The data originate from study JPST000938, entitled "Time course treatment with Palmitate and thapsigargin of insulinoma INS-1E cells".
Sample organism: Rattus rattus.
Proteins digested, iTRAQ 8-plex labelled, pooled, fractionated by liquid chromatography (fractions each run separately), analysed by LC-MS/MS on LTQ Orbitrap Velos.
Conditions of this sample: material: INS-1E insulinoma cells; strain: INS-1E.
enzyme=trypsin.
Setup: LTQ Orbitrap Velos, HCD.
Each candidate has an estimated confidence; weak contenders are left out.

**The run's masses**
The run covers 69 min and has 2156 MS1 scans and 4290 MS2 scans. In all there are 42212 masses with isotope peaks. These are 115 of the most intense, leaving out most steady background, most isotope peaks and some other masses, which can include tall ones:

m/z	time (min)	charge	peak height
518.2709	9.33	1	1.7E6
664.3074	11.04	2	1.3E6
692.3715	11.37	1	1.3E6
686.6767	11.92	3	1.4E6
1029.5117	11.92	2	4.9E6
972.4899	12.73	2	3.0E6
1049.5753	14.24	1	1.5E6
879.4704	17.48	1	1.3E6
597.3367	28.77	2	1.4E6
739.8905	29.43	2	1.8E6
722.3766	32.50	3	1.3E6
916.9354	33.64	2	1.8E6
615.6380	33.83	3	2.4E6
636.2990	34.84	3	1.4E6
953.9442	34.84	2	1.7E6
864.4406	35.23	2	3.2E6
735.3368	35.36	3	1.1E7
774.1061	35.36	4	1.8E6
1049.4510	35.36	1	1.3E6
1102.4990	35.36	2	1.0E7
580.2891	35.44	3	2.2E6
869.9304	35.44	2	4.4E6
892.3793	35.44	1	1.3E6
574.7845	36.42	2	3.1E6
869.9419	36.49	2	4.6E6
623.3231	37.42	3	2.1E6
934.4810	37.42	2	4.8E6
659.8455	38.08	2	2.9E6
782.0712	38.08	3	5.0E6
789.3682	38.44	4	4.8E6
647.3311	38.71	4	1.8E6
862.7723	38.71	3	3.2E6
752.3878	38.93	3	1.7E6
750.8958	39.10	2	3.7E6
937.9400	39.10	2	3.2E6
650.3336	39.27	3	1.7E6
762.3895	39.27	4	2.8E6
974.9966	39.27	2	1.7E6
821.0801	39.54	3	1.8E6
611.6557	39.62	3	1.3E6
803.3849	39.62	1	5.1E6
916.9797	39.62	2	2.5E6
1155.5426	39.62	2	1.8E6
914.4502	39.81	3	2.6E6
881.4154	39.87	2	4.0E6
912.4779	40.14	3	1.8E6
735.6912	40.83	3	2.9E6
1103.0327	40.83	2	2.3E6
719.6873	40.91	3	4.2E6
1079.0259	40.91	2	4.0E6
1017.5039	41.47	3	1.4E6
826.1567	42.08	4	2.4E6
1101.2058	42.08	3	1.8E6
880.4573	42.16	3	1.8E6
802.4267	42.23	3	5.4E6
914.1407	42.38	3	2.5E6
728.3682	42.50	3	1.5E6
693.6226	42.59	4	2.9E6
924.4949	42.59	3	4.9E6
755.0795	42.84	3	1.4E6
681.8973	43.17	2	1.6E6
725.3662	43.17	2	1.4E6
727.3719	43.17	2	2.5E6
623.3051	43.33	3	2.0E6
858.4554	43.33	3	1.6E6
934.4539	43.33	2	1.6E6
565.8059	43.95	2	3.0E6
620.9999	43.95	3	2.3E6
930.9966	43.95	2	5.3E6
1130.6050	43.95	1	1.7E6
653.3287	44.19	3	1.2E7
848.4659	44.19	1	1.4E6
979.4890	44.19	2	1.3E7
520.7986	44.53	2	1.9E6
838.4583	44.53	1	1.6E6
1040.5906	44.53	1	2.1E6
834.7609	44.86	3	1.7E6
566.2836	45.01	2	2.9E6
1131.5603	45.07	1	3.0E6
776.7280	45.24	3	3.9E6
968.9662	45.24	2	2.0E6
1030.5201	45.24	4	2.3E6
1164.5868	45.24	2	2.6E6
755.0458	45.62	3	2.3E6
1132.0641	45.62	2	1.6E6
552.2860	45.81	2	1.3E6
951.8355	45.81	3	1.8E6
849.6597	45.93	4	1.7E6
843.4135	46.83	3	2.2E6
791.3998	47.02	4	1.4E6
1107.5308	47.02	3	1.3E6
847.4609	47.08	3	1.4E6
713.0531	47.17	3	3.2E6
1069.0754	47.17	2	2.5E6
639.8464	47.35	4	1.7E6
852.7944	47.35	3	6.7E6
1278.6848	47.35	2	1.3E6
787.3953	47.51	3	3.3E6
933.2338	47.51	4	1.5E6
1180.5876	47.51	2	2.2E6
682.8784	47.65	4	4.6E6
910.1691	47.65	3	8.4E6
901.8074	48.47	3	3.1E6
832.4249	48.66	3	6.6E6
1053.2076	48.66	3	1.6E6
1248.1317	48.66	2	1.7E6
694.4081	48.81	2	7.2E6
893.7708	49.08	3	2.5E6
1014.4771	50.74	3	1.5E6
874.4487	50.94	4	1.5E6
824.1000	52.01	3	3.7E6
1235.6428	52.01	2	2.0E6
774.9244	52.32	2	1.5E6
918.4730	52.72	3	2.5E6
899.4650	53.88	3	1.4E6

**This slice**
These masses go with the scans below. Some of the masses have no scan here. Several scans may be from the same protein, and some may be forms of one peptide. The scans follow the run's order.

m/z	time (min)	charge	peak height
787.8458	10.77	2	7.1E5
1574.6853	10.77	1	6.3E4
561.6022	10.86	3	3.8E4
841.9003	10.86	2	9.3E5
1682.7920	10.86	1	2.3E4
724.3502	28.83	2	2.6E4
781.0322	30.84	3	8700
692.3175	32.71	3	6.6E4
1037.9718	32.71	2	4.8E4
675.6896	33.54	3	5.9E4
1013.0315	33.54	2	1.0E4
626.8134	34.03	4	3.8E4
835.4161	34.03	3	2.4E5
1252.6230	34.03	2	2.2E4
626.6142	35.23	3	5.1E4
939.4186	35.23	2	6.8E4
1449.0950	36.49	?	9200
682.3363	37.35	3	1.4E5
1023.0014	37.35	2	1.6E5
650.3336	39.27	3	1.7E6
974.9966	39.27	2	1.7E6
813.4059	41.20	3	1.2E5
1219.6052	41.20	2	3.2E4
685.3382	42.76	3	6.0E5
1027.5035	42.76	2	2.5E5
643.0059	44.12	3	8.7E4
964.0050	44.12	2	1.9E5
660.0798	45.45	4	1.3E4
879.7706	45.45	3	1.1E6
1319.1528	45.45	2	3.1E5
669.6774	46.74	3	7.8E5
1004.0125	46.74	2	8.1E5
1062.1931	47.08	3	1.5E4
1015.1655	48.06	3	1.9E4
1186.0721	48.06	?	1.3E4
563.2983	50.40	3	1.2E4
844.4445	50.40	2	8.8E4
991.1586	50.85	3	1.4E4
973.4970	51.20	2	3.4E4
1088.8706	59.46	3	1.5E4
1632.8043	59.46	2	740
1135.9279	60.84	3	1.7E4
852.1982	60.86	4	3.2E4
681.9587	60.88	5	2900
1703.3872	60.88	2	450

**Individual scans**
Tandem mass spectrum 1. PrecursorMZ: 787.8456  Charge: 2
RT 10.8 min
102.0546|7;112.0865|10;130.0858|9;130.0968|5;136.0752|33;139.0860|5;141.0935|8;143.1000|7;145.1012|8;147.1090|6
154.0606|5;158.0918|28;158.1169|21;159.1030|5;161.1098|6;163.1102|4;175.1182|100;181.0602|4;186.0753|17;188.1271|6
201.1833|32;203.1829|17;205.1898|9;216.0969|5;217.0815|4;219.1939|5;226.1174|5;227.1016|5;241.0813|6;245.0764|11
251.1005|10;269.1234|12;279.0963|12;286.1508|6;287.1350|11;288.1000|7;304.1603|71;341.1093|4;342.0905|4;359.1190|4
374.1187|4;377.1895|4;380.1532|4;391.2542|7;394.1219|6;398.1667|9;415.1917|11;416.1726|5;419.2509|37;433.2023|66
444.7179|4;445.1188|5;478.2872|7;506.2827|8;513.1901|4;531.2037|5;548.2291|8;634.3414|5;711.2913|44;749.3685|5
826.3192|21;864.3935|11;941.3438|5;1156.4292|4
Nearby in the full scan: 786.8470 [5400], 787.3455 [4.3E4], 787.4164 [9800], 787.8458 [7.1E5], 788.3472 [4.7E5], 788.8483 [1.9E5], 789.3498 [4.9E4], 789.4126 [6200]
Best match: [+304.2054]-NSQDDYDEER
Reliability: almost certain
Annotation:
mz,ion
175.1182,y1
304.1603,y2
433.2023,y3
548.2291,y4
711.2913,y5
826.3192,y6
941.3438,y7
1156.4292,y9
419.2509,b1
506.2827,b2
634.3414,b3
749.3685,b4
864.3935,b5
158.0918,y1-NH3
286.1508,y2-H2O
287.1350,y2-NH3
415.1917,y3-H2O
416.1726,y3-NH3
531.2037,y4-NH3
391.2542,a1
478.2872,a2
216.0969,int. SQ
217.0815,int. DE-CO
245.0764,int. DE
251.1005,int. DY-CO
279.0963,int. DY
359.1190,int. QDD
374.1187,int. DEE
394.1219,int. DDY
102.0546,immonium E
112.0865,immonium R-NH3
136.0752,immonium Y

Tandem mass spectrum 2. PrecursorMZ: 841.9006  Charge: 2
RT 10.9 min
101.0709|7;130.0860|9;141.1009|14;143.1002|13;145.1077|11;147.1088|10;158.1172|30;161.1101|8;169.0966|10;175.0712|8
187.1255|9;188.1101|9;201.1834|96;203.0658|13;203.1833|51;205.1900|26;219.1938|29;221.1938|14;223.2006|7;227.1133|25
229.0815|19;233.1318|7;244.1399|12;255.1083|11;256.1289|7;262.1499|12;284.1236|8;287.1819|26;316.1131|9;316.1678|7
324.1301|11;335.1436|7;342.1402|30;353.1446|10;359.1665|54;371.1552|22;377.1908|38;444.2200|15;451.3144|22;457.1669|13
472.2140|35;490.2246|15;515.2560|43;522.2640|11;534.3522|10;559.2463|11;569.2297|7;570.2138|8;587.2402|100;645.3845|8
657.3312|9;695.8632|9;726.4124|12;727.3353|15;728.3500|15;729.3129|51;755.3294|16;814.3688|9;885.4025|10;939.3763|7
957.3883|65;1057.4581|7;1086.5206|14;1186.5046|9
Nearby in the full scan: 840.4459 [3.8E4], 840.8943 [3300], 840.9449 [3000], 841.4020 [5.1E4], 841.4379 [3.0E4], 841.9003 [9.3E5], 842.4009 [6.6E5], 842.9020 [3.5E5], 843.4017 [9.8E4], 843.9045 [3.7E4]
Best match: [+42.0106]-ADSRDPASDQM[+15.9949]K[+304.2054]
Reliability: almost certain
Annotation:
mz,ion
451.3144,y1
726.4124,y3
229.0815,b2
316.1131,b3
472.2140,b4
587.2402,b5
755.3294,b7
957.3883,b9
534.3522,y2-CH4SO
569.2297,b5-H2O
570.2138,b5-NH3
939.3763,b9-H2O
444.2200,a4
559.2463,a5
727.3353,a7
256.1289,int. PAS
284.1236,int. DPA
359.1665,int. DSR
371.1552,int. DPAS
101.0709,immonium Q

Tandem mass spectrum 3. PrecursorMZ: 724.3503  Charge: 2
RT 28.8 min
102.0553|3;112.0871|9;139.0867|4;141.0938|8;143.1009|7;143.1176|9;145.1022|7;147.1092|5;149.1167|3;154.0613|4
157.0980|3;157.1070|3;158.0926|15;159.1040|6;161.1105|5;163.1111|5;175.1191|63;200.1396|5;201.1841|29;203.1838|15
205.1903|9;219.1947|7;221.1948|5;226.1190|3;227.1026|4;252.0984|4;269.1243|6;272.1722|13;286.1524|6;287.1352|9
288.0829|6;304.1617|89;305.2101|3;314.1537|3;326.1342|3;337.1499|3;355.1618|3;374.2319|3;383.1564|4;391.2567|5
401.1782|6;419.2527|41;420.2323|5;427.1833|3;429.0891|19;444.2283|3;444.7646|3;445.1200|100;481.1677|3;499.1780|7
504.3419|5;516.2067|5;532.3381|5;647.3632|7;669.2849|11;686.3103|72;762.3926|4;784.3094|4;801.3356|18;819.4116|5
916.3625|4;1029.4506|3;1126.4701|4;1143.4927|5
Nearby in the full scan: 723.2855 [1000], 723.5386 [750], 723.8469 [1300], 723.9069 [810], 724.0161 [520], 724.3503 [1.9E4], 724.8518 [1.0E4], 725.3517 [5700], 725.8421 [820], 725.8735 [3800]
Best match: [+304.2054]-NLDDGIDD[-18.0106]ER
Reliability: highly likely
Annotation:
mz,ion
175.1191,y1
304.1617,y2
401.1782,y3
516.2067,y4
686.3103,y6
801.3356,y7
916.3625,y8
1029.4506,y9
419.2527,b1
532.3381,b2
647.3632,b3
762.3926,b4
819.4116,b5
157.1070,y1-H2O
158.0926,y1-NH3
286.1524,y2-H2O
287.1352,y2-NH3
499.1780,y4-NH3
669.2849,y6-NH3
784.3094,y7-NH3
391.2567,a1
504.3419,a2
288.0829,int. DDG
326.1342,int. IDD[-18.0106]
383.1564,int. GIDD[-18.0106]
102.0553,immonium E
112.0871,immonium R-NH3
305.2101,tag ion

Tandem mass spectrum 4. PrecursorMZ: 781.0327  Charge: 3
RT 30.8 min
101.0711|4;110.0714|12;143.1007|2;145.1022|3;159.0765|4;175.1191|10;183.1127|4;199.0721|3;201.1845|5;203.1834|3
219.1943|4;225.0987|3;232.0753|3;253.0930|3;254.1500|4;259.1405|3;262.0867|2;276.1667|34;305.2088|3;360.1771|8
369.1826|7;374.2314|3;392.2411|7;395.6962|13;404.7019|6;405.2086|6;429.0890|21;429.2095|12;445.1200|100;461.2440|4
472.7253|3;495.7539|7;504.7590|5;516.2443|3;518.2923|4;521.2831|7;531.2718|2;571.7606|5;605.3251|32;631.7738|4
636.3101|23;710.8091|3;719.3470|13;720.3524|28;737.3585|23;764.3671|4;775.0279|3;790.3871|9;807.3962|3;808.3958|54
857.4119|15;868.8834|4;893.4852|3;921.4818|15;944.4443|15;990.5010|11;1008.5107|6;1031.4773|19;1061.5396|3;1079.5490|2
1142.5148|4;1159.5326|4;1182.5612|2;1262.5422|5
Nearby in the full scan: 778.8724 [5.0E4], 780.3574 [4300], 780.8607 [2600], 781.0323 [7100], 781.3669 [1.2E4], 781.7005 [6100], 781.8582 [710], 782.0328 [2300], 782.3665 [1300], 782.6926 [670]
Best match: [+304.2054]-SEDTALSACQSSHDSLETR
Reliability: almost certain
Annotation:
mz,ion
175.1191,y1
276.1667,y2
405.2086,y3
518.2923,y4
605.3251,y5
720.3524,y6
857.4119,y7
429.2095,y7^2
944.4443,y8
472.7253,y8^2
1031.4773,y9
516.2443,y9^2
1159.5326,y10
1262.5422,y11
631.7738,y11^2
710.8091,y13^2
392.2411,b1
521.2831,b2
636.3101,b3
737.3585,b4
808.3958,b5
921.4818,b6
1008.5107,b7
1079.5490,b8
1182.5612,b9
868.8834,b14^2
259.1405,y2-NH3
1142.5148,y10-NH3
571.7606,y10-NH3^2
719.3470,b4-H2O
790.3871,b5-H2O
990.5010,b7-H2O
1061.5396,b8-H2O
893.4852,a6
775.0279,prec-H2O^3
159.0765,int. SA
225.0987,int. SH
232.0753,int. CQ
253.0930,int. HD
262.0867,int. SAC
101.0711,immonium Q
110.0714,immonium H
305.2088,tag ion

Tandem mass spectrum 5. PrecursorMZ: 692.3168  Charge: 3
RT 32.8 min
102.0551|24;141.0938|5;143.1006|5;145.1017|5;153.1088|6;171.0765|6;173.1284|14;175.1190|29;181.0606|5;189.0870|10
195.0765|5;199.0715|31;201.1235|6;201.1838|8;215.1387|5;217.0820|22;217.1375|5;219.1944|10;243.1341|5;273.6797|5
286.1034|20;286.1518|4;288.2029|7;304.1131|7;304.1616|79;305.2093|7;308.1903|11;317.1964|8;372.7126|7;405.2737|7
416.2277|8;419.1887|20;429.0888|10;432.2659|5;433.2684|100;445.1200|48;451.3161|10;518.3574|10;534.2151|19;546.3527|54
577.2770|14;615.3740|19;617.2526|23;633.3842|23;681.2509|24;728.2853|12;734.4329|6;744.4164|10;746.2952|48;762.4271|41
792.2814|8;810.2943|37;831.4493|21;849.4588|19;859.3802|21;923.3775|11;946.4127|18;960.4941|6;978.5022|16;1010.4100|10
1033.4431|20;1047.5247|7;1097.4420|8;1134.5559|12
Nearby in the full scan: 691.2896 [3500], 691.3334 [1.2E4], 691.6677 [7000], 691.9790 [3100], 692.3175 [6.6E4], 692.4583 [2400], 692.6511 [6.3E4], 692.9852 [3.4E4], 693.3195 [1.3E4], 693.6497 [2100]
Best match: [+304.2054]-QLSESESSLEM[+15.9949]DDER
Reliability: almost certain
Annotation:
mz,ion
175.1190,y1
304.1616,y2
419.1887,y3
534.2151,y4
681.2509,y5
810.2943,y6
923.3775,y7
1010.4100,y8
1097.4420,y9
433.2684,b1
546.3527,b2
633.3842,b3
762.4271,b4
849.4588,b5
978.5022,b6
286.1518,y2-H2O
617.2526,y5-CH4SO
746.2952,y6-CH4SO
792.2814,y6-H2O
859.3802,y7-CH4SO
946.4127,y8-CH4SO
1033.4431,y9-CH4SO
615.3740,b3-H2O
744.4164,b4-H2O
831.4493,b5-H2O
960.4941,b6-H2O
1047.5247,b7-H2O
1134.5559,b8-H2O
405.2737,a1
518.3574,a2
734.4329,a4
173.1284,int. LS-CO
189.0870,int. SE-CO
199.0715,int. SE-H2O
201.1235,int. LS
215.1387,int. LE-CO
217.0820,int. SE
243.1341,int. LE
286.1034,int. SES-H2O
304.1131,int. SES
102.0551,immonium E
305.2093,tag ion

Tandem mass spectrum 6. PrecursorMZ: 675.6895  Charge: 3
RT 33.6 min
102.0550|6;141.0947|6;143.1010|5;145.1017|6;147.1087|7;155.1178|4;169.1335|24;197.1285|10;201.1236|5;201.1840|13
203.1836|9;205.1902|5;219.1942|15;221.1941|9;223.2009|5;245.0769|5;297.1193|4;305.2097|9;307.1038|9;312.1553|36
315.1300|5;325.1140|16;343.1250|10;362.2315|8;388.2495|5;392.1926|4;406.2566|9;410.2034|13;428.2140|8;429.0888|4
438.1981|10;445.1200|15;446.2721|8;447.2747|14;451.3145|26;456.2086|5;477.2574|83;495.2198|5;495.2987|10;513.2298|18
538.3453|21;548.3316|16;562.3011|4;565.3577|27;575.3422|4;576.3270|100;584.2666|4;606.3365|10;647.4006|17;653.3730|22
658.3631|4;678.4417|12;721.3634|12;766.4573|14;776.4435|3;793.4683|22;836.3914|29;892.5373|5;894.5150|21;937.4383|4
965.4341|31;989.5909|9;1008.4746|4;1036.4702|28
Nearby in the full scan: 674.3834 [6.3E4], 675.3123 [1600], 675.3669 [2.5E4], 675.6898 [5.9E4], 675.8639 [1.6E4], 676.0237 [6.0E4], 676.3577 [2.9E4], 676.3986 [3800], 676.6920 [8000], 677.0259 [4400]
Best match: [+304.2054]-TAEDDEAPVDLNK[+304.2054]
Reliability: almost certain
Annotation:
mz,ion
451.3145,y1
565.3577,y2
678.4417,y3
793.4683,y4
892.5373,y5
989.5909,y6
495.2987,y6^2
406.2566,b1
606.3365,b3
721.3634,b4
836.3914,b5
965.4341,b6
1036.4702,b7
548.3316,y2-NH3
776.4435,y4-NH3
937.4383,a6
1008.4746,a7
312.1553,int. PVD
102.0550,immonium E
305.2097,tag ion

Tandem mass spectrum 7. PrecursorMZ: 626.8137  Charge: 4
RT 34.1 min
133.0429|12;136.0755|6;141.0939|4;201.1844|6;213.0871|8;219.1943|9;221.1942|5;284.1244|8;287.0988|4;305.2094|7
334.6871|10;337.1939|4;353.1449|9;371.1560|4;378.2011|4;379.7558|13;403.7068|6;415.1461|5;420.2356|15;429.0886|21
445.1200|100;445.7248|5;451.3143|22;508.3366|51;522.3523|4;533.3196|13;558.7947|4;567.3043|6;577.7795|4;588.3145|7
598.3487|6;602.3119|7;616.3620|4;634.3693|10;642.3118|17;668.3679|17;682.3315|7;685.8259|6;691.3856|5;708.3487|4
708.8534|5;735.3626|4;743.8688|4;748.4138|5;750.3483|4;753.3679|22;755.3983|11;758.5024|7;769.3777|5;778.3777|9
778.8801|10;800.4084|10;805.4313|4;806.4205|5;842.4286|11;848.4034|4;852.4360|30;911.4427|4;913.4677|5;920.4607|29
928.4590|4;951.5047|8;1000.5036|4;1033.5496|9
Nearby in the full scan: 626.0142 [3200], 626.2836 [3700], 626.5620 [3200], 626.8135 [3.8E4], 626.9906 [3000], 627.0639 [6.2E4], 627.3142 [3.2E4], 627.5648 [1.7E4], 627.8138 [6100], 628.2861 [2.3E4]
Best match: [+304.2054]-DLTGGGDLTSPDASASSC[+57.0215]GK[+304.2054]
Reliability: almost certain
Annotation:
mz,ion
451.3143,y1
508.3366,y2
668.3679,y3
334.6871,y3^2
755.3983,y4
378.2011,y4^2
842.4286,y5
913.4677,y6
1000.5036,y7
642.3118,y10^2
685.8259,y11^2
420.2356,b1
533.3196,b2
634.3693,b3
691.3856,b4
748.4138,b5
805.4313,b6
920.4607,b7
1033.5496,b8
616.3620,b3-H2O
284.1244,int. PDA
287.0988,int. GGGD
371.1560,int. SPDA
133.0429,immonium C(cam)
305.2094,tag ion
Probable co-eluting peptide: [+304.2054]-FDDAVVQSDM[+15.9949]K[+304.2054], charge 3, m/z 626.99; its peaks: b2 567.3043, y2 598.3487, b3 682.3315, b4 753.3679, y4 800.4084, b5 852.4360, y5 928.4590, b6 951.5047

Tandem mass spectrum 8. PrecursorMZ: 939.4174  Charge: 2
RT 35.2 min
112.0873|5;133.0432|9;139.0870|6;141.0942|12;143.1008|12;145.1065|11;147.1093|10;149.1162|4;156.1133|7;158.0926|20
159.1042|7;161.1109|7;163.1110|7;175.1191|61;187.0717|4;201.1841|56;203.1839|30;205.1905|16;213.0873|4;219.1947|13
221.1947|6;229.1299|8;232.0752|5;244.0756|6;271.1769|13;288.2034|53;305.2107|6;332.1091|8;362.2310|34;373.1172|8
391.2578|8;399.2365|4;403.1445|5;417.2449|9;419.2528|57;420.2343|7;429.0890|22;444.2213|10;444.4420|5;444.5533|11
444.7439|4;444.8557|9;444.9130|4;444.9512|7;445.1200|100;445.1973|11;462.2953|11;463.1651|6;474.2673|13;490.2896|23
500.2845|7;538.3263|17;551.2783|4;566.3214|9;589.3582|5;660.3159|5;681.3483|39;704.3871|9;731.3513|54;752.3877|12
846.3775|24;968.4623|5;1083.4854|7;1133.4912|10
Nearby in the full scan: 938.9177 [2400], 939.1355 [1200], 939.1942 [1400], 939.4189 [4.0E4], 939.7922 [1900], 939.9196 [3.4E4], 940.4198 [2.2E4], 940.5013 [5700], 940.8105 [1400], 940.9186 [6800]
Best match: [+304.2054]-GGFDATDDAC[+57.0215]M[+15.9949]ELR
Reliability: almost certain
Annotation:
mz,ion
175.1191,y1
288.2034,y2
417.2449,y3
362.2310,b1
419.2528,b2
566.3214,b3
681.3483,b4
752.3877,b5
968.4623,b7
1083.4854,b8
158.0926,y1-NH3
271.1769,y2-NH3
399.2365,y3-H2O
500.2845,y4-CH4SO
660.3159,y5-CH4SO
731.3513,y6-CH4SO
846.3775,y7-CH4SO
1133.4912,y10-CH4SO
391.2578,a2
538.3263,a3
332.1091,int. TDD
403.1445,int. DATD
112.0873,immonium R-NH3
133.0432,immonium C(cam)
305.2107,tag ion

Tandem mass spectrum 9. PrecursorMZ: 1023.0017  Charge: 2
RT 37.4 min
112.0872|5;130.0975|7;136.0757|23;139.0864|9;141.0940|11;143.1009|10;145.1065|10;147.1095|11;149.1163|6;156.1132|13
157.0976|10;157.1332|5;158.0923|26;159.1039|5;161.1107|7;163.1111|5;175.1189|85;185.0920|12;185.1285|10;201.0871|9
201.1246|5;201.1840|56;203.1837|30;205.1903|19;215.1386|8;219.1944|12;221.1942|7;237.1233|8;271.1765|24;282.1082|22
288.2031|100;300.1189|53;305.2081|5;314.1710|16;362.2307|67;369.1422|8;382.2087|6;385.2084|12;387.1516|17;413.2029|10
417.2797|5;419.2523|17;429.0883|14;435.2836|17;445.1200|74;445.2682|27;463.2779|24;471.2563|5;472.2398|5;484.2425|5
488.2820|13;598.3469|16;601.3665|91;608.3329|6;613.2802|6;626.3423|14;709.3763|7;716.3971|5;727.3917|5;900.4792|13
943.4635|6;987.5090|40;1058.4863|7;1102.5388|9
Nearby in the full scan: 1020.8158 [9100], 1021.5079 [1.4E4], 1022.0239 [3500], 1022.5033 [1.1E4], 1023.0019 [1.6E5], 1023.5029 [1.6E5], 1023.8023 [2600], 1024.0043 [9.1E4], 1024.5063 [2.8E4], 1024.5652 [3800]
Best match: [+304.2054]-GTYTTDDSPSDIAEIR
Reliability: almost certain
Annotation:
mz,ion
175.1189,y1
288.2031,y2
488.2820,y4
601.3665,y5
716.3971,y6
900.4792,y8
987.5090,y9
1102.5388,y10
362.2307,b1
463.2779,b2
626.3423,b3
727.3917,b4
943.4635,b6
1058.4863,b7
158.0923,y1-NH3
271.1765,y2-NH3
471.2563,y4-NH3
445.2682,b2-H2O
608.3329,b3-H2O
709.3763,b4-H2O
435.2836,a2
598.3469,a3
157.0976,int. SP-CO
157.1332,int. IA-CO
185.0920,int. SP
185.1285,int. IA
201.0871,int. AE
282.1082,int. DSP-H2O
300.1189,int. DSP
314.1710,int. IAE
387.1516,int. DSPS
413.2029,int. PSDI
484.2425,int. PSDIA
613.2802,int. PSDIAE
112.0872,immonium R-NH3
136.0757,immonium Y
305.2081,tag ion

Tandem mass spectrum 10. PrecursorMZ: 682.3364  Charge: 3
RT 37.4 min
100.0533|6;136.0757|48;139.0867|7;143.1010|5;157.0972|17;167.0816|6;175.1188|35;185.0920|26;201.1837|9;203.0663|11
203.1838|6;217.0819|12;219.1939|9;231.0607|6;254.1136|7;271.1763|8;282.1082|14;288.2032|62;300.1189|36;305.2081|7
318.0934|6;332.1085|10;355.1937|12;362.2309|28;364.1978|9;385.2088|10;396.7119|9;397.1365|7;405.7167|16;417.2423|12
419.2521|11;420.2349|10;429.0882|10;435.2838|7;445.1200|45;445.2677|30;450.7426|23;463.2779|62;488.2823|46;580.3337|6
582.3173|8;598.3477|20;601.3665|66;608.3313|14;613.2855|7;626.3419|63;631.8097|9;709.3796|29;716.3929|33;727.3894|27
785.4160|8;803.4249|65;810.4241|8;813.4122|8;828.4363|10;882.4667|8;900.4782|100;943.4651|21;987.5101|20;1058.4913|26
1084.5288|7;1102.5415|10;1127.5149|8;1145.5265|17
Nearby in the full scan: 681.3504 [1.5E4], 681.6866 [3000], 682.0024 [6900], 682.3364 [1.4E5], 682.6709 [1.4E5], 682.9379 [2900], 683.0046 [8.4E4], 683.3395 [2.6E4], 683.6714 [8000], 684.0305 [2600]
The same neutral mass as scan 9, at another charge and at about the same time. The peaks in common include that scan's y1, y2, y4, y5, y6, y8, y9 and y10.
Best match: [+304.2054]-GTYTTDDSPSDIAEIR
Reliability: almost certain
Annotation:
mz,ion
175.1188,y1
288.2032,y2
417.2423,y3
488.2823,y4
601.3665,y5
716.3929,y6
803.4249,y7
900.4782,y8
450.7426,y8^2
987.5101,y9
1102.5415,y10
362.2309,b1
463.2779,b2
626.3419,b3
727.3894,b4
828.4363,b5
943.4651,b6
1058.4913,b7
1145.5265,b8
271.1763,y2-NH3
785.4160,y7-H2O
882.4667,y8-H2O
1084.5288,y10-H2O
445.2677,b2-H2O
608.3313,b3-H2O
709.3796,b4-H2O
810.4241,b5-H2O
1127.5149,b8-H2O
435.2838,a2
598.3477,a3
157.0972,int. SP-CO
167.0816,int. SP-H2O
185.0920,int. SP
203.0663,int. DS
217.0819,int. TD
231.0607,int. DD
282.1082,int. DSP-H2O
300.1189,int. DSP
318.0934,int. DDS
332.1085,int. TDD
613.2855,int. PSDIAE
136.0757,immonium Y
305.2081,tag ion

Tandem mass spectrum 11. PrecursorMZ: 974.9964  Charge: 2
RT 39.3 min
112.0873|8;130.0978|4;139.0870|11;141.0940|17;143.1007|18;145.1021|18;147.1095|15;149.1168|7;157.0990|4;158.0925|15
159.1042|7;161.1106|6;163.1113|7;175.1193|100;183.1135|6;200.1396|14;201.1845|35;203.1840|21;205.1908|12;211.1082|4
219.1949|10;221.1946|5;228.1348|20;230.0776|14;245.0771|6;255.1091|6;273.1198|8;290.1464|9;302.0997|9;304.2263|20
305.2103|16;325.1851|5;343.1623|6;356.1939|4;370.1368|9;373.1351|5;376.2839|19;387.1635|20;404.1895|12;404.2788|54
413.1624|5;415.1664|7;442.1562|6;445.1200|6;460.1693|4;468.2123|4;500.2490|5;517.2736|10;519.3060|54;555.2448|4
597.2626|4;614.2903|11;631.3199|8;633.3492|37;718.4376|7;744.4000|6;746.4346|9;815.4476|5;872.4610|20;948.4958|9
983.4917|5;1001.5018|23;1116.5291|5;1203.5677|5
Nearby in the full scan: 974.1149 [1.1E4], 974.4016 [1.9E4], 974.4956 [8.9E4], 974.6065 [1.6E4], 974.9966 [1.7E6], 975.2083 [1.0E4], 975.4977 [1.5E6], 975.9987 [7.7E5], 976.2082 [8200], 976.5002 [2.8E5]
Best match: [+304.2054]-VDNLSDEGALNINDR
Reliability: almost certain
Annotation:
mz,ion
175.1193,y1
290.1464,y2
404.1895,y3
517.2736,y4
631.3199,y5
744.4000,y6
872.4610,y8
1001.5018,y9
1116.5291,y10
1203.5677,y11
404.2788,b1
519.3060,b2
633.3492,b3
746.4346,b4
948.4958,b6
158.0925,y1-NH3
273.1198,y2-NH3
387.1635,y3-NH3
500.2490,y4-NH3
614.2903,y5-NH3
983.4917,y9-H2O
376.2839,a1
718.4376,a4
200.1396,int. NL-CO
228.1348,int. NL
230.0776,int. DN
245.0771,int. DE
302.0997,int. DEG
343.1623,int. DNL
356.1939,int. GALN
373.1351,int. DEGA
112.0873,immonium R-NH3
305.2103,tag ion

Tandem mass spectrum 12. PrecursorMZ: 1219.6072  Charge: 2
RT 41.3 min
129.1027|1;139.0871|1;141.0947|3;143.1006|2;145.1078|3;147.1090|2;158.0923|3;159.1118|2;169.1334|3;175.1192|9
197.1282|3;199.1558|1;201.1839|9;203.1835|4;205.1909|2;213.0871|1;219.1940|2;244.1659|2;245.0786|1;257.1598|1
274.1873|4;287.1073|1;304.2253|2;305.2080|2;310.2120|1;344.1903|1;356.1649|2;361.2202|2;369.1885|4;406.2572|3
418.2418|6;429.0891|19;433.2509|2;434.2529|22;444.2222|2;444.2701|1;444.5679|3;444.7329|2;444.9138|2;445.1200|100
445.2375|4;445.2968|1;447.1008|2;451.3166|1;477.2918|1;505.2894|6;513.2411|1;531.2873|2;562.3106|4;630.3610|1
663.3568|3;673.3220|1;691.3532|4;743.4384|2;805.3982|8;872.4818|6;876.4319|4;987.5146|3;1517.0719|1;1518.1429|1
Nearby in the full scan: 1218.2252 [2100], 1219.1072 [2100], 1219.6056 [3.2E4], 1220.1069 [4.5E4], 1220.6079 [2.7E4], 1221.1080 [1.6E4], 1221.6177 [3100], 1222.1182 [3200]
Best match: [+304.2054]-EAGENAPVLSDDELVSM[+15.9949]SVR
Reliability: highly likely
Annotation:
mz,ion
175.1192,y1
274.1873,y2
361.2202,y3
434.2529,b1
505.2894,b2
562.3106,b3
691.3532,b4
805.3982,b5
876.4319,b6
158.0923,y1-NH3
257.1598,y2-NH3
344.1903,y3-NH3
531.2873,y5-CH4SO
630.3610,y6-CH4SO
743.4384,y7-CH4SO
872.4818,y8-CH4SO
987.5146,y9-CH4SO
406.2572,a1
477.2918,a2
663.3568,a4
310.2120,int. PVL
305.2080,tag ion

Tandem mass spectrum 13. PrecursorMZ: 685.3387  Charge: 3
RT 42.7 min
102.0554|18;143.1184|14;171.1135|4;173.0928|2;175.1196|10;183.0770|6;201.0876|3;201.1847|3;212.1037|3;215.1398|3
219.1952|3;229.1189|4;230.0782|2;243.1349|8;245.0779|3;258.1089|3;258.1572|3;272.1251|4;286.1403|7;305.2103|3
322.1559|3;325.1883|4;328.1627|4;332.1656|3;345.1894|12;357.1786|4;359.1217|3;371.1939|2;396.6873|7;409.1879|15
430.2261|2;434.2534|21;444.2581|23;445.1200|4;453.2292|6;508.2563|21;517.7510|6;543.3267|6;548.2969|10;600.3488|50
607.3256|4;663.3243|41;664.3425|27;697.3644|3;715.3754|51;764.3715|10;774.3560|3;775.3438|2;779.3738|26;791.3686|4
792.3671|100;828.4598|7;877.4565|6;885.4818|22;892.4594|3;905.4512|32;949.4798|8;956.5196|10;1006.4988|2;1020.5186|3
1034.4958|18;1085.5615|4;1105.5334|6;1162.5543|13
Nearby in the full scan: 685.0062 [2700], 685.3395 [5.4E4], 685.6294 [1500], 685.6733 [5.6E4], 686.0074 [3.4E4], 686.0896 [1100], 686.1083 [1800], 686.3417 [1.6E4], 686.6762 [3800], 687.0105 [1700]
Best match: [+304.2054]-ENDEIEAGIDGVVSM[+15.9949]R
Reliability: almost certain
Annotation:
mz,ion
175.1196,y1
322.1559,y2
409.1879,y3
508.2563,y4
607.3256,y5
664.3425,y6
779.3738,y7
892.4594,y8
949.4798,y9
1020.5186,y10
434.2534,b1
548.2969,b2
663.3243,b3
792.3671,b4
905.4512,b5
1034.4958,b6
1105.5334,b7
1162.5543,b8
258.1572,y2-CH4SO
345.1894,y3-CH4SO
444.2581,y4-CH4SO
543.3267,y5-CH4SO
600.3488,y6-CH4SO
715.3754,y7-CH4SO
828.4598,y8-CH4SO
885.4818,y9-CH4SO
956.5196,y10-CH4SO
1085.5615,y11-CH4SO
774.3560,b4-H2O
775.3438,b4-NH3
764.3715,a4
877.4565,a5
1006.4988,a6
143.1184,int. GI-CO
171.1135,int. GI
173.0928,int. EA-CO
183.0770,int. EA-H2O
201.0876,int. EA
215.1398,int. EI-CO
229.1189,int. ID
230.0782,int. ND
243.1349,int. EI
245.0779,int. DE
258.1089,int. EAG
272.1251,int. DGV
286.1403,int. GID
357.1786,int. AGID
359.1217,int. NDE
371.1939,int. IEAG
102.0554,immonium E
305.2103,tag ion

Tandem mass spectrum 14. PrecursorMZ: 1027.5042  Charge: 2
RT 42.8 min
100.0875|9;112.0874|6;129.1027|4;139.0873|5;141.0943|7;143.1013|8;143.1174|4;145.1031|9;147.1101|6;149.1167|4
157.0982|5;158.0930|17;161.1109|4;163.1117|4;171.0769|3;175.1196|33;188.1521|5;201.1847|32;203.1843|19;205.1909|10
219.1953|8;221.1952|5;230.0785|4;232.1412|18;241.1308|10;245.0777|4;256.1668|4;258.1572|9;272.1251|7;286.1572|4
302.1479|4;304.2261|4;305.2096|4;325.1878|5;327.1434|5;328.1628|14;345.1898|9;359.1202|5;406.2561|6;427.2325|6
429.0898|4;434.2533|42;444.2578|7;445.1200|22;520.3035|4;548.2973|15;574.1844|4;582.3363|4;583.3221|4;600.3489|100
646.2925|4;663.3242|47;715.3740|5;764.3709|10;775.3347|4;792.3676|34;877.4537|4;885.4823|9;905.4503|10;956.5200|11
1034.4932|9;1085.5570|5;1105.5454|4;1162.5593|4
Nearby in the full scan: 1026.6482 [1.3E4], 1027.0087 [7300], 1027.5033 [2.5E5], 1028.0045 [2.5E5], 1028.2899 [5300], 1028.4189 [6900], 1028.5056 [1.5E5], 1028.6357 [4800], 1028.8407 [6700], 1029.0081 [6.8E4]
The same neutral mass as scan 13, in a different charge state and at about the same time. Recurring here: scan 13's b1, b2, b3, b4, b5, b6, b8 and y1.
Best match: [+304.2054]-ENDEIEAGIDGVVSM[+15.9949]R
Reliability: almost certain
Annotation:
mz,ion
175.1196,y1
434.2533,b1
548.2973,b2
663.3242,b3
792.3676,b4
905.4503,b5
1034.4932,b6
1162.5593,b8
158.0930,y1-NH3
258.1572,y2-CH4SO
345.1898,y3-CH4SO
444.2578,y4-CH4SO
600.3489,y6-CH4SO
715.3740,y7-CH4SO
885.4823,y9-CH4SO
956.5200,y10-CH4SO
1085.5570,y11-CH4SO
646.2925,b3-NH3
775.3347,b4-NH3
406.2561,a1
520.3035,a2
764.3709,a4
877.4537,a5
256.1668,int. GVV
272.1251,int. DGV
359.1202,int. NDE
112.0874,immonium R-NH3
305.2096,tag ion

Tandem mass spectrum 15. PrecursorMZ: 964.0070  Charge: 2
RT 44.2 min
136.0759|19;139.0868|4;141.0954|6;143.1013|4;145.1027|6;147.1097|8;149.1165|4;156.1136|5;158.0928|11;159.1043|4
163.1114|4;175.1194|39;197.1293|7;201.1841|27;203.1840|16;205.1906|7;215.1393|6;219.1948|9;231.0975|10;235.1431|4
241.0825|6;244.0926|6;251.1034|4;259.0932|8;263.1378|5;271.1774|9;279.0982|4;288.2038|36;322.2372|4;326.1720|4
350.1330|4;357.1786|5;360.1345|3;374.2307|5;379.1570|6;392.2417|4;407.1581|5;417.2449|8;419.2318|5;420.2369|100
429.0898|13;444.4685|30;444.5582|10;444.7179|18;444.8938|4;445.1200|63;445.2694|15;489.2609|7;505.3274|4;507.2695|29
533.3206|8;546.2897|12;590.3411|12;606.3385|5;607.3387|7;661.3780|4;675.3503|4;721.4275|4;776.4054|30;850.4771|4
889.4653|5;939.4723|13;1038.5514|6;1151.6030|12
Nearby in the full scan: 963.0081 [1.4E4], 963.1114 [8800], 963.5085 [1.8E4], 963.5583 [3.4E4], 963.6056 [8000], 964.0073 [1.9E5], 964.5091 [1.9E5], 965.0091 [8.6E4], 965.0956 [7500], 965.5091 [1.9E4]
Best match: [+304.2054]-DLGADYVLTEEELR
Reliability: highly likely
Annotation:
mz,ion
175.1194,y1
288.2038,y2
417.2449,y3
546.2897,y4
889.4653,y7
420.2369,b1
533.3206,b2
590.3411,b3
661.3780,b4
776.4054,b5
939.4723,b6
1038.5514,b7
1151.6030,b8
158.0928,y1-NH3
271.1774,y2-NH3
392.2417,a1
505.3274,a2
197.1293,int. LT-H2O
215.1393,int. LT
231.0975,int. TE
235.1431,int. YV-CO
241.0825,int. EE-H2O
244.0926,int. GAD
251.1034,int. DY-CO
259.0932,int. EE
263.1378,int. YV
279.0982,int. DY
350.1330,int. ADY
357.1786,int. LGAD
360.1345,int. TEE
407.1581,int. GADY
136.0759,immonium Y

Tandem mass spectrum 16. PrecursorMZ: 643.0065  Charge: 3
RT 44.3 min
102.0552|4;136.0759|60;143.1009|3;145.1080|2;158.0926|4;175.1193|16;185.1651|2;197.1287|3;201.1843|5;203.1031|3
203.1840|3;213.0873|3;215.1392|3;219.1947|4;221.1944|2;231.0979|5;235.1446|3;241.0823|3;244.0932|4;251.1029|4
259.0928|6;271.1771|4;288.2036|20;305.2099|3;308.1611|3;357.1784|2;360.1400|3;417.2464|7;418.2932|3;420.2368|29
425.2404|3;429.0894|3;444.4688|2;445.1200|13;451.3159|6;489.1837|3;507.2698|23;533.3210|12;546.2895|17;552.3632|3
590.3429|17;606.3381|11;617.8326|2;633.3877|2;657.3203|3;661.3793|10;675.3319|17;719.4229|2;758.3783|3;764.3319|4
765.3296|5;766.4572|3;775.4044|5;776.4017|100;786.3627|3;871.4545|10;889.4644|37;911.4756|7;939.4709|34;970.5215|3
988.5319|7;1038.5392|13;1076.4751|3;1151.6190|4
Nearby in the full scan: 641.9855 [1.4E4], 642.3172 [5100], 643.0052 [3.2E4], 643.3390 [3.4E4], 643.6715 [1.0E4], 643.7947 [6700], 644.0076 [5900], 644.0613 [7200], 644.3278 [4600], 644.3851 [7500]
Same neutral mass as scan 15, at another charge and at about the same time. Recurring here: scan 15's b6, b7, b8, y1, y2, y3, y4 and y7.
Best match: [+304.2054]-DLGADYVLTEEELR
Reliability: highly likely
Annotation:
mz,ion
175.1193,y1
288.2036,y2
417.2464,y3
546.2895,y4
675.3319,y5
889.4644,y7
988.5319,y8
420.2368,b1
533.3210,b2
590.3429,b3
661.3793,b4
776.4017,b5
939.4709,b6
1038.5392,b7
1151.6190,b8
158.0926,y1-NH3
271.1771,y2-NH3
657.3203,y5-H2O
871.4545,y7-H2O
970.5215,y8-H2O
633.3877,a4
911.4756,a6
197.1287,int. LT-H2O
203.1031,int. TE-CO
213.0873,int. TE-H2O
215.1392,int. LT
231.0979,int. TE
241.0823,int. EE-H2O
244.0932,int. GAD
259.0928,int. EE
357.1784,int. LGAD
360.1400,int. TEE
489.1837,int. TEEE
102.0552,immonium E
136.0759,immonium Y
305.2099,tag ion

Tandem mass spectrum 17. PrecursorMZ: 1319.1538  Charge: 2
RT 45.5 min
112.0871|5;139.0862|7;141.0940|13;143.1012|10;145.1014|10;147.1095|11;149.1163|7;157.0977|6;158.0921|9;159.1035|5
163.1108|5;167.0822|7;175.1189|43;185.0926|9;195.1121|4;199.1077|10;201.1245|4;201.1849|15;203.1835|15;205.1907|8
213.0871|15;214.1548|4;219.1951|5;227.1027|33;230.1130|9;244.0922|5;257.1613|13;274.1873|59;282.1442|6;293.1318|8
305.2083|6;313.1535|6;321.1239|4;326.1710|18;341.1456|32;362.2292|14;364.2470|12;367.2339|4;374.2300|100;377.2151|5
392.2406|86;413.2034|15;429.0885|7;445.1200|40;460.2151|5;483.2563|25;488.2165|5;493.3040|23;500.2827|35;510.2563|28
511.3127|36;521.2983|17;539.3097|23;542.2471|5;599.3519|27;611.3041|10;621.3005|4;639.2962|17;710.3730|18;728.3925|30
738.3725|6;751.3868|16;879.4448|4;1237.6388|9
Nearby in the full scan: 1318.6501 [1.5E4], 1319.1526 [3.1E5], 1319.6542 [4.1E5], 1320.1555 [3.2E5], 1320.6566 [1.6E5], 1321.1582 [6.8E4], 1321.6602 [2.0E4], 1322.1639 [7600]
Best match: [+304.2054]-SFPDQFSTGEPPSLDEVPEVR
Reliability: almost certain
Annotation:
mz,ion
175.1189,y1
274.1873,y2
500.2827,y4
599.3519,y5
728.3925,y6
1237.6388,y11
392.2406,b1
539.3097,b2
751.3868,b4
879.4448,b5
158.0921,y1-NH3
257.1613,y2-NH3
483.2563,y4-NH3
710.3730,y6-H2O
521.2983,b2-H2O
364.2470,a1
511.3127,a2
157.0977,int. PS-CO
167.0822,int. PS-H2O
185.0926,int. PS
195.1121,int. PP
199.1077,int. EP-CO
201.1245,int. SL
213.0871,int. PD
227.1027,int. EP
244.0922,int. DQ
282.1442,int. PPS
326.1710,int. EVP
341.1456,int. PDQ
413.2034,int. PSLD
488.2165,int. FPDQ
510.2563,int. PPSLD
542.2471,int. PSLDE
639.2962,int. PPSLDE
112.0871,immonium R-NH3
305.2083,tag ion

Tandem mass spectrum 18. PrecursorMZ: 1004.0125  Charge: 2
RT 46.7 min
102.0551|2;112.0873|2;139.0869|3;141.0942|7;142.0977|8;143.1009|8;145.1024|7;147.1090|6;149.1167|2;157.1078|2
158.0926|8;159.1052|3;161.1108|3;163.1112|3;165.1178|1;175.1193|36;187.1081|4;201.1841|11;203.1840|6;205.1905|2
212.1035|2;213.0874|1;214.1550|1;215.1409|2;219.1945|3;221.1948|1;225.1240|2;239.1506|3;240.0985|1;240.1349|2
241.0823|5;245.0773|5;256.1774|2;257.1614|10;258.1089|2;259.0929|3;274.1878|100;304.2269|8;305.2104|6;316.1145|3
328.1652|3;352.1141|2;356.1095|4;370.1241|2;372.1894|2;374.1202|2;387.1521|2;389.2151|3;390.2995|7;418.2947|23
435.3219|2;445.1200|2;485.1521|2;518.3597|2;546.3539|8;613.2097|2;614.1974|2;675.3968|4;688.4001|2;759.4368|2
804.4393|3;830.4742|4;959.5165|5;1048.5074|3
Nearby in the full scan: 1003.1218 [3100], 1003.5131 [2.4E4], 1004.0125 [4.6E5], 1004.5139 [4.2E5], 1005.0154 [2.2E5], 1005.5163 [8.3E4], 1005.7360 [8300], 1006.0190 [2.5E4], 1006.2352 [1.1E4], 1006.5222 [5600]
Best match: [+304.2054]-IQEEEDEAASVLDVR
Reliability: almost certain
Annotation:
mz,ion
175.1193,y1
274.1878,y2
389.2151,y3
688.4001,y6
759.4368,y7
830.4742,y8
959.5165,y9
418.2947,b1
546.3539,b2
675.3968,b3
804.4393,b4
1048.5074,b6
157.1078,y1-H2O
158.0926,y1-NH3
256.1774,y2-H2O
257.1614,y2-NH3
372.1894,y3-NH3
390.2995,a1
518.3597,a2
187.1081,int. SV
240.0985,int. QE-H2O
241.0823,int. EE-H2O
245.0773,int. ED
258.1089,int. QE
259.0929,int. EE
316.1145,int. DEA
356.1095,int. EED-H2O
374.1202,int. EED
387.1521,int. QEE
102.0551,immonium E
112.0873,immonium R-NH3
305.2104,tag ion

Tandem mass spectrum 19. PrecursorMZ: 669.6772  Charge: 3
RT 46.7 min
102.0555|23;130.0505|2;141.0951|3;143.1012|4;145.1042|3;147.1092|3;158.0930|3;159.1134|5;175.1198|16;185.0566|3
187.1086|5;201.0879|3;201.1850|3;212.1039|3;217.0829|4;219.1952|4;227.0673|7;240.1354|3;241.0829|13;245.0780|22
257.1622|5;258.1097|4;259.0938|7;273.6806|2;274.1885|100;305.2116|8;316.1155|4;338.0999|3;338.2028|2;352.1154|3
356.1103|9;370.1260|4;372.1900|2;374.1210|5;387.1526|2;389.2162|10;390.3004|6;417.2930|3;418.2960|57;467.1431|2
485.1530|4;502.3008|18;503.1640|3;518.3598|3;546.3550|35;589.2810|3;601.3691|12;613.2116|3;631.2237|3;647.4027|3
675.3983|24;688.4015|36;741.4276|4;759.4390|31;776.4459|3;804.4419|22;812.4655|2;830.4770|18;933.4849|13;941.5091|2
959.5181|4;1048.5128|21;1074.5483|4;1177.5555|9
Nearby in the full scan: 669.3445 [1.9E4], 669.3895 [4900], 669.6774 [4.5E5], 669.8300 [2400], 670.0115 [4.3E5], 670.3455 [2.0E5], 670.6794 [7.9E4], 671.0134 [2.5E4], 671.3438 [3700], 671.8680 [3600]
Same neutral mass as scan 18, in a different charge state and at about the same time. Recurring here: scan 18's b6, y1, y2, y3, y6, y7, y8 and y9.
Best match: [+304.2054]-IQEEEDEAASVLDVR
Reliability: almost certain
Annotation:
mz,ion
175.1198,y1
274.1885,y2
389.2162,y3
502.3008,y4
601.3691,y5
688.4015,y6
759.4390,y7
830.4770,y8
959.5181,y9
1074.5483,y10
418.2960,b1
546.3550,b2
675.3983,b3
804.4419,b4
933.4849,b5
1048.5128,b6
1177.5555,b7
158.0930,y1-NH3
257.1622,y2-NH3
372.1900,y3-NH3
741.4276,y7-H2O
812.4655,y8-H2O
941.5091,y9-H2O
390.3004,a1
518.3598,a2
647.4027,a3
776.4459,a4
159.1134,int. SV-CO
187.1086,int. SV
201.0879,int. EA
217.0829,int. ED-CO
227.0673,int. ED-H2O
241.0829,int. EE-H2O
245.0780,int. ED
258.1097,int. QE
259.0938,int. EE
316.1155,int. DEA
356.1103,int. EED-H2O
374.1210,int. EED
387.1526,int. QEE
503.1640,int. EEED
102.0555,immonium E
305.2116,tag ion

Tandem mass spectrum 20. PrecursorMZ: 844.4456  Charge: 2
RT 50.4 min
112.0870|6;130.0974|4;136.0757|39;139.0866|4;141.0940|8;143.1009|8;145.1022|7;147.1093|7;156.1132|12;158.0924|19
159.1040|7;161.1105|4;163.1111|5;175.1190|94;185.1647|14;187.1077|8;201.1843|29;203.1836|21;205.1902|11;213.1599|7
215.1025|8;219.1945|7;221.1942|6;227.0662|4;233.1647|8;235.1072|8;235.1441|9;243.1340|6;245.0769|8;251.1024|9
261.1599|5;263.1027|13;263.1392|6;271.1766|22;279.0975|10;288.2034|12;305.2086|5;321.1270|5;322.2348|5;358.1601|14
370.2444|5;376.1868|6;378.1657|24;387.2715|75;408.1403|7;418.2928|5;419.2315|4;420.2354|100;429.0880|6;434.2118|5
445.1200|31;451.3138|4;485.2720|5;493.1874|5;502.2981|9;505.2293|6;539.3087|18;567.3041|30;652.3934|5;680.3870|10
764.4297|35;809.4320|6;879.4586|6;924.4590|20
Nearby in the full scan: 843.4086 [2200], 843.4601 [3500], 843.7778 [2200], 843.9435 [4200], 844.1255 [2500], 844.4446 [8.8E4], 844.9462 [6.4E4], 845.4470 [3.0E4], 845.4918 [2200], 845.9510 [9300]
Best match: [+304.2054]-DFIEDYVDVLR
Reliability: almost certain
Annotation:
mz,ion
175.1190,y1
288.2034,y2
387.2715,y3
502.2981,y4
764.4297,y6
879.4586,y7
420.2354,b1
567.3041,b2
680.3870,b3
809.4320,b4
924.4590,b5
158.0924,y1-NH3
271.1766,y2-NH3
370.2444,y3-NH3
485.2720,y4-NH3
539.3087,a2
652.3934,a3
185.1647,int. VL-CO
187.1077,int. VD-CO
213.1599,int. VL
215.1025,int. VD
227.0662,int. ED-H2O
233.1647,int. FI-CO
235.1441,int. YV-CO
243.1340,int. IE
245.0769,int. ED
251.1024,int. DY-CO
261.1599,int. FI
263.1392,int. YV
279.0975,int. DY
358.1601,int. IED
378.1657,int. DYV
408.1403,int. EDY
493.1874,int. DYVD
505.2293,int. FIED
112.0870,immonium R-NH3
136.0757,immonium Y
305.2086,tag ion

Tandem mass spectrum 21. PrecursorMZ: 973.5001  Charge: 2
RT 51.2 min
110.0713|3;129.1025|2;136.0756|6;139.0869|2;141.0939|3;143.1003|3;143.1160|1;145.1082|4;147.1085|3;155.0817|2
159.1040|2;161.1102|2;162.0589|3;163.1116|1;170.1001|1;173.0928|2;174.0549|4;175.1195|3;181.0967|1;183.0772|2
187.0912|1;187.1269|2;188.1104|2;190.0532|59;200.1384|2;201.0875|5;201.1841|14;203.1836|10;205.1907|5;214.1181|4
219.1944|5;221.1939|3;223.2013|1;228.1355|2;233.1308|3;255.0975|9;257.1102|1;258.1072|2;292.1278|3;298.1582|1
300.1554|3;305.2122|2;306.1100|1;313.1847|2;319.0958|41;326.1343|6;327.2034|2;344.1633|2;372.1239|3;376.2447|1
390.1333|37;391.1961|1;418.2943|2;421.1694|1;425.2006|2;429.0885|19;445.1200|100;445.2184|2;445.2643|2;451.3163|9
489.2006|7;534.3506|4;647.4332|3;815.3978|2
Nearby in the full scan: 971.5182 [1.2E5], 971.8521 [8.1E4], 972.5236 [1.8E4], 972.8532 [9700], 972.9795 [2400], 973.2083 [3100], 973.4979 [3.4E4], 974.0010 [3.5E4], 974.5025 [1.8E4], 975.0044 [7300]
Best match: [+42.0106]-M[+15.9949]EAVVNLYQELM[+15.9949]K[+304.2054]
Reliability: almost certain
Annotation:
mz,ion
451.3163,y1
190.0532,b1
319.0958,b2
390.1333,b3
489.2006,b4
815.3978,b7
534.3506,y2-CH4SO
647.4332,y3-CH4SO
255.0975,b2-CH4SO
326.1343,b3-CH4SO
372.1239,b3-H2O
425.2006,b4-CH4SO
162.0589,a1
300.1554,int. EAV
313.1847,int. VVN
327.2034,int. VNL
391.1961,int. NLY
421.1694,int. YQE
136.0756,immonium Y
305.2122,tag ion

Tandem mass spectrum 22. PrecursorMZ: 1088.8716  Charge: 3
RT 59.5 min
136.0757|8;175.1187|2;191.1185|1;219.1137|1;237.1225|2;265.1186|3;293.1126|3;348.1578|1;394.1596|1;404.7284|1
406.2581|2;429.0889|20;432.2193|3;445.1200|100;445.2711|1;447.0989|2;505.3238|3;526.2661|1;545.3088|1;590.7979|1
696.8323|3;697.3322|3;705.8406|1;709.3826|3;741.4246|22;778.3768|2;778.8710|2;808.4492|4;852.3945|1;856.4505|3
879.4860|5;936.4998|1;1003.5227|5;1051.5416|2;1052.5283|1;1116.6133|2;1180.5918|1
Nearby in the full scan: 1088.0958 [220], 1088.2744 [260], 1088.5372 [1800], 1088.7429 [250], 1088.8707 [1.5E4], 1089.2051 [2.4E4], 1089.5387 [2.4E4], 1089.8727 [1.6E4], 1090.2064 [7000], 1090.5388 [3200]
Best match: [+304.2054]-TVGM[+15.9949]VAGDEETYEVFAELFDPVIQER
Reliability: almost certain
Annotation:
mz,ion
175.1187,y1
432.2193,y3
545.3088,y4
741.4246,y6
856.4505,y7
1003.5227,y8
1116.6133,y9
406.2581,b1
505.3238,b2
709.3826,b4
808.4492,b5
879.4860,b6
936.4998,b7
1051.5416,b8
1180.5918,b9
348.1578,int. FAE
394.1596,int. ETY
136.0757,immonium Y
1052.5283,b8 13C

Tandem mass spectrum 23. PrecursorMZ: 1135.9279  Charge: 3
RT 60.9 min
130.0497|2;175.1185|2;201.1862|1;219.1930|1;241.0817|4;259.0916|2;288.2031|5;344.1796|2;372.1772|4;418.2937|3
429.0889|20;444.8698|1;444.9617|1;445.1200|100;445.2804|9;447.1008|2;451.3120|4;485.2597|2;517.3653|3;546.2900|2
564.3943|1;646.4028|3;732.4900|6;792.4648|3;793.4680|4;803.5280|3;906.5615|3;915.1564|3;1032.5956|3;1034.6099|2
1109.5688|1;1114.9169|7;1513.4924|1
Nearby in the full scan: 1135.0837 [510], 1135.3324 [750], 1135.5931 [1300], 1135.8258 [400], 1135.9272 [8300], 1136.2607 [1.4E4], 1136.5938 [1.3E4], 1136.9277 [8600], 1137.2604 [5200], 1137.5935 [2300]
Best match: [+304.2054]-IVEFLQSFDEITAM[+15.9949]TGDGVNDAPALK[+304.2054]
Reliability: highly likely
Annotation:
mz,ion
451.3120,y1
564.3943,y2
732.4900,y4
803.5280,y5
1032.5956,y7
418.2937,b1
517.3653,b2
646.4028,b3
793.4680,b4
906.5615,b5
1034.6099,b6

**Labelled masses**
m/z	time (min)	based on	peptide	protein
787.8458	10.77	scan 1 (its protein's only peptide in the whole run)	[+304.2054]-NSQDDYDEER	Signal recognition particle subunit SRP72 (A6JCW4) (rests on one peptide)
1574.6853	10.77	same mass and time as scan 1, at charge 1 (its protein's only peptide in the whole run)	[+304.2054]-NSQDDYDEER	Signal recognition particle subunit SRP72 (A6JCW4) (rests on one peptide)
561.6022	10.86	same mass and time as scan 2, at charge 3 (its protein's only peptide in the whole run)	[+42.0106]-ADSRDPASDQM[+15.9949]K[+304.2054]	Cat (rests on one peptide)
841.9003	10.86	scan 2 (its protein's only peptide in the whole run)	[+42.0106]-ADSRDPASDQM[+15.9949]K[+304.2054]	Cat (rests on one peptide)
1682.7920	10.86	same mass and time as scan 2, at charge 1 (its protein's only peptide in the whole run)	[+42.0106]-ADSRDPASDQM[+15.9949]K[+304.2054]	Cat (rests on one peptide)
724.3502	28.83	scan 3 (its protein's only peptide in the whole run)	[+304.2054]-NLDDGIDD[-18.0106]ER	Pabpc1 (rests on one peptide)
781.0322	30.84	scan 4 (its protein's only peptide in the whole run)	[+304.2054]-SEDTALSACQSSHDSLETR	a variant or close relative of Sphkap (rests on one peptide)
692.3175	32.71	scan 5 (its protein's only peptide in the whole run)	[+304.2054]-QLSESESSLEM[+15.9949]DDER	Ccdc6 (rests on one peptide)
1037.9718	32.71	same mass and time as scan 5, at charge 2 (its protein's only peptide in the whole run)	[+304.2054]-QLSESESSLEM[+15.9949]DDER	Ccdc6 (rests on one peptide)
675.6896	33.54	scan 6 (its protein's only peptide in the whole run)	[+304.2054]-TAEDDEAPVDLNK[+304.2054]	Pik3c2a (rests on one peptide)
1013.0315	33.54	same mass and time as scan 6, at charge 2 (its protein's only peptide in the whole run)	[+304.2054]-TAEDDEAPVDLNK[+304.2054]	Pik3c2a (rests on one peptide)
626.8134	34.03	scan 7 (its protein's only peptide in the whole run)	[+304.2054]-DLTGGGDLTSPDASASSC[+57.0215]GK[+304.2054]	Ppp1r9a (rests on one peptide)
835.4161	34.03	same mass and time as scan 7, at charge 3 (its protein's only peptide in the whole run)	[+304.2054]-DLTGGGDLTSPDASASSC[+57.0215]GK[+304.2054]	Ppp1r9a (rests on one peptide)
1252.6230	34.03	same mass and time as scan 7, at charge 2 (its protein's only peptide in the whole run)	[+304.2054]-DLTGGGDLTSPDASASSC[+57.0215]GK[+304.2054]	Ppp1r9a (rests on one peptide)
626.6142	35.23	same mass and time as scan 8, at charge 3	[+304.2054]-GGFDATDDAC[+57.0215]M[+15.9949]ELR	Baz1a
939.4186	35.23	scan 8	[+304.2054]-GGFDATDDAC[+57.0215]M[+15.9949]ELR	Baz1a
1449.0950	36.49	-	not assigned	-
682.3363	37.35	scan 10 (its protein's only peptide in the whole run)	[+304.2054]-GTYTTDDSPSDIAEIR	Mycbp2 (rests on one peptide)
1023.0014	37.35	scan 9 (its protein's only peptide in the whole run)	[+304.2054]-GTYTTDDSPSDIAEIR	Mycbp2 (rests on one peptide)
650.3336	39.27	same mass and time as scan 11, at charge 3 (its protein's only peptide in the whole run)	[+304.2054]-VDNLSDEGALNINDR	Sec24a (rests on one peptide)
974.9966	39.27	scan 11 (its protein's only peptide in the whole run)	[+304.2054]-VDNLSDEGALNINDR	Sec24a (rests on one peptide)
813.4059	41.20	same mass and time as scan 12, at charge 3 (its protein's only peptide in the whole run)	[+304.2054]-EAGENAPVLSDDELVSM[+15.9949]SVR	Mafk (rests on one peptide)
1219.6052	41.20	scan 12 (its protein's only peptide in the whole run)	[+304.2054]-EAGENAPVLSDDELVSM[+15.9949]SVR	Mafk (rests on one peptide)
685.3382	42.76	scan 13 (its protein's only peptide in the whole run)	[+304.2054]-ENDEIEAGIDGVVSM[+15.9949]R	Fahd1 (rests on one peptide)
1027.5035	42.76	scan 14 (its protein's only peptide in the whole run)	[+304.2054]-ENDEIEAGIDGVVSM[+15.9949]R	Fahd1 (rests on one peptide)
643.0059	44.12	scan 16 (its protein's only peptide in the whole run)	[+304.2054]-DLGADYVLTEEELR	Mecr (rests on one peptide)
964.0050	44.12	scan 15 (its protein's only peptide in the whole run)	[+304.2054]-DLGADYVLTEEELR	Mecr (rests on one peptide)
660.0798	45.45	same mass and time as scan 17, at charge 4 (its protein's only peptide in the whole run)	[+304.2054]-SFPDQFSTGEPPSLDEVPEVR	Cpd (rests on one peptide)
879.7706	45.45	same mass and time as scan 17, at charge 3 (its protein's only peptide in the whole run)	[+304.2054]-SFPDQFSTGEPPSLDEVPEVR	Cpd (rests on one peptide)
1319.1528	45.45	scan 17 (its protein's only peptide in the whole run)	[+304.2054]-SFPDQFSTGEPPSLDEVPEVR	Cpd (rests on one peptide)
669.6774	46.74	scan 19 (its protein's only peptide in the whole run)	[+304.2054]-IQEEEDEAASVLDVR	Rcor1 (rests on one peptide)
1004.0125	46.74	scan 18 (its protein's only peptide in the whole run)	[+304.2054]-IQEEEDEAASVLDVR	Rcor1 (rests on one peptide)
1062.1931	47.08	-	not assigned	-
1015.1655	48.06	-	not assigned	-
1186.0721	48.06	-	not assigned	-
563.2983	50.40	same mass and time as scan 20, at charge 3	[+304.2054]-DFIEDYVDVLR	Baz1a
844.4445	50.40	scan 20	[+304.2054]-DFIEDYVDVLR	Baz1a
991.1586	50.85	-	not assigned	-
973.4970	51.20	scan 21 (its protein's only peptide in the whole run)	[+42.0106]-M[+15.9949]EAVVNLYQELM[+15.9949]K[+304.2054]	Elovl1 (rests on one peptide)
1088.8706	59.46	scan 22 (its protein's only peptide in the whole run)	[+304.2054]-TVGM[+15.9949]VAGDEETYEVFAELFDPVIQER	Ckmt1 (rests on one peptide)
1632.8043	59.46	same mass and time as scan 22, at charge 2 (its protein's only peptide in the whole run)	[+304.2054]-TVGM[+15.9949]VAGDEETYEVFAELFDPVIQER	Ckmt1 (rests on one peptide)
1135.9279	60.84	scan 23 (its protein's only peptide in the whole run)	[+304.2054]-IVEFLQSFDEITAM[+15.9949]TGDGVNDAPALK[+304.2054]	Atp2a2 (rests on one peptide)
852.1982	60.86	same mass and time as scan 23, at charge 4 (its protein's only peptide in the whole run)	[+304.2054]-IVEFLQSFDEITAM[+15.9949]TGDGVNDAPALK[+304.2054]	Atp2a2 (rests on one peptide)
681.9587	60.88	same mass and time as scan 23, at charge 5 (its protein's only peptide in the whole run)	[+304.2054]-IVEFLQSFDEITAM[+15.9949]TGDGVNDAPALK[+304.2054]	Atp2a2 (rests on one peptide)
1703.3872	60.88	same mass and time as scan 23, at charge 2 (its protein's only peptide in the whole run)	[+304.2054]-IVEFLQSFDEITAM[+15.9949]TGDGVNDAPALK[+304.2054]	Atp2a2 (rests on one peptide)

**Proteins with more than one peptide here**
- Scans 8 and 20: 2 peptides of Bromodomain adjacent to zinc finger domain protein 1A (Baz1a, F1M4U9, Rattus norvegicus). These scans cover residues 577-590 and 632-642 of its 1553 residues.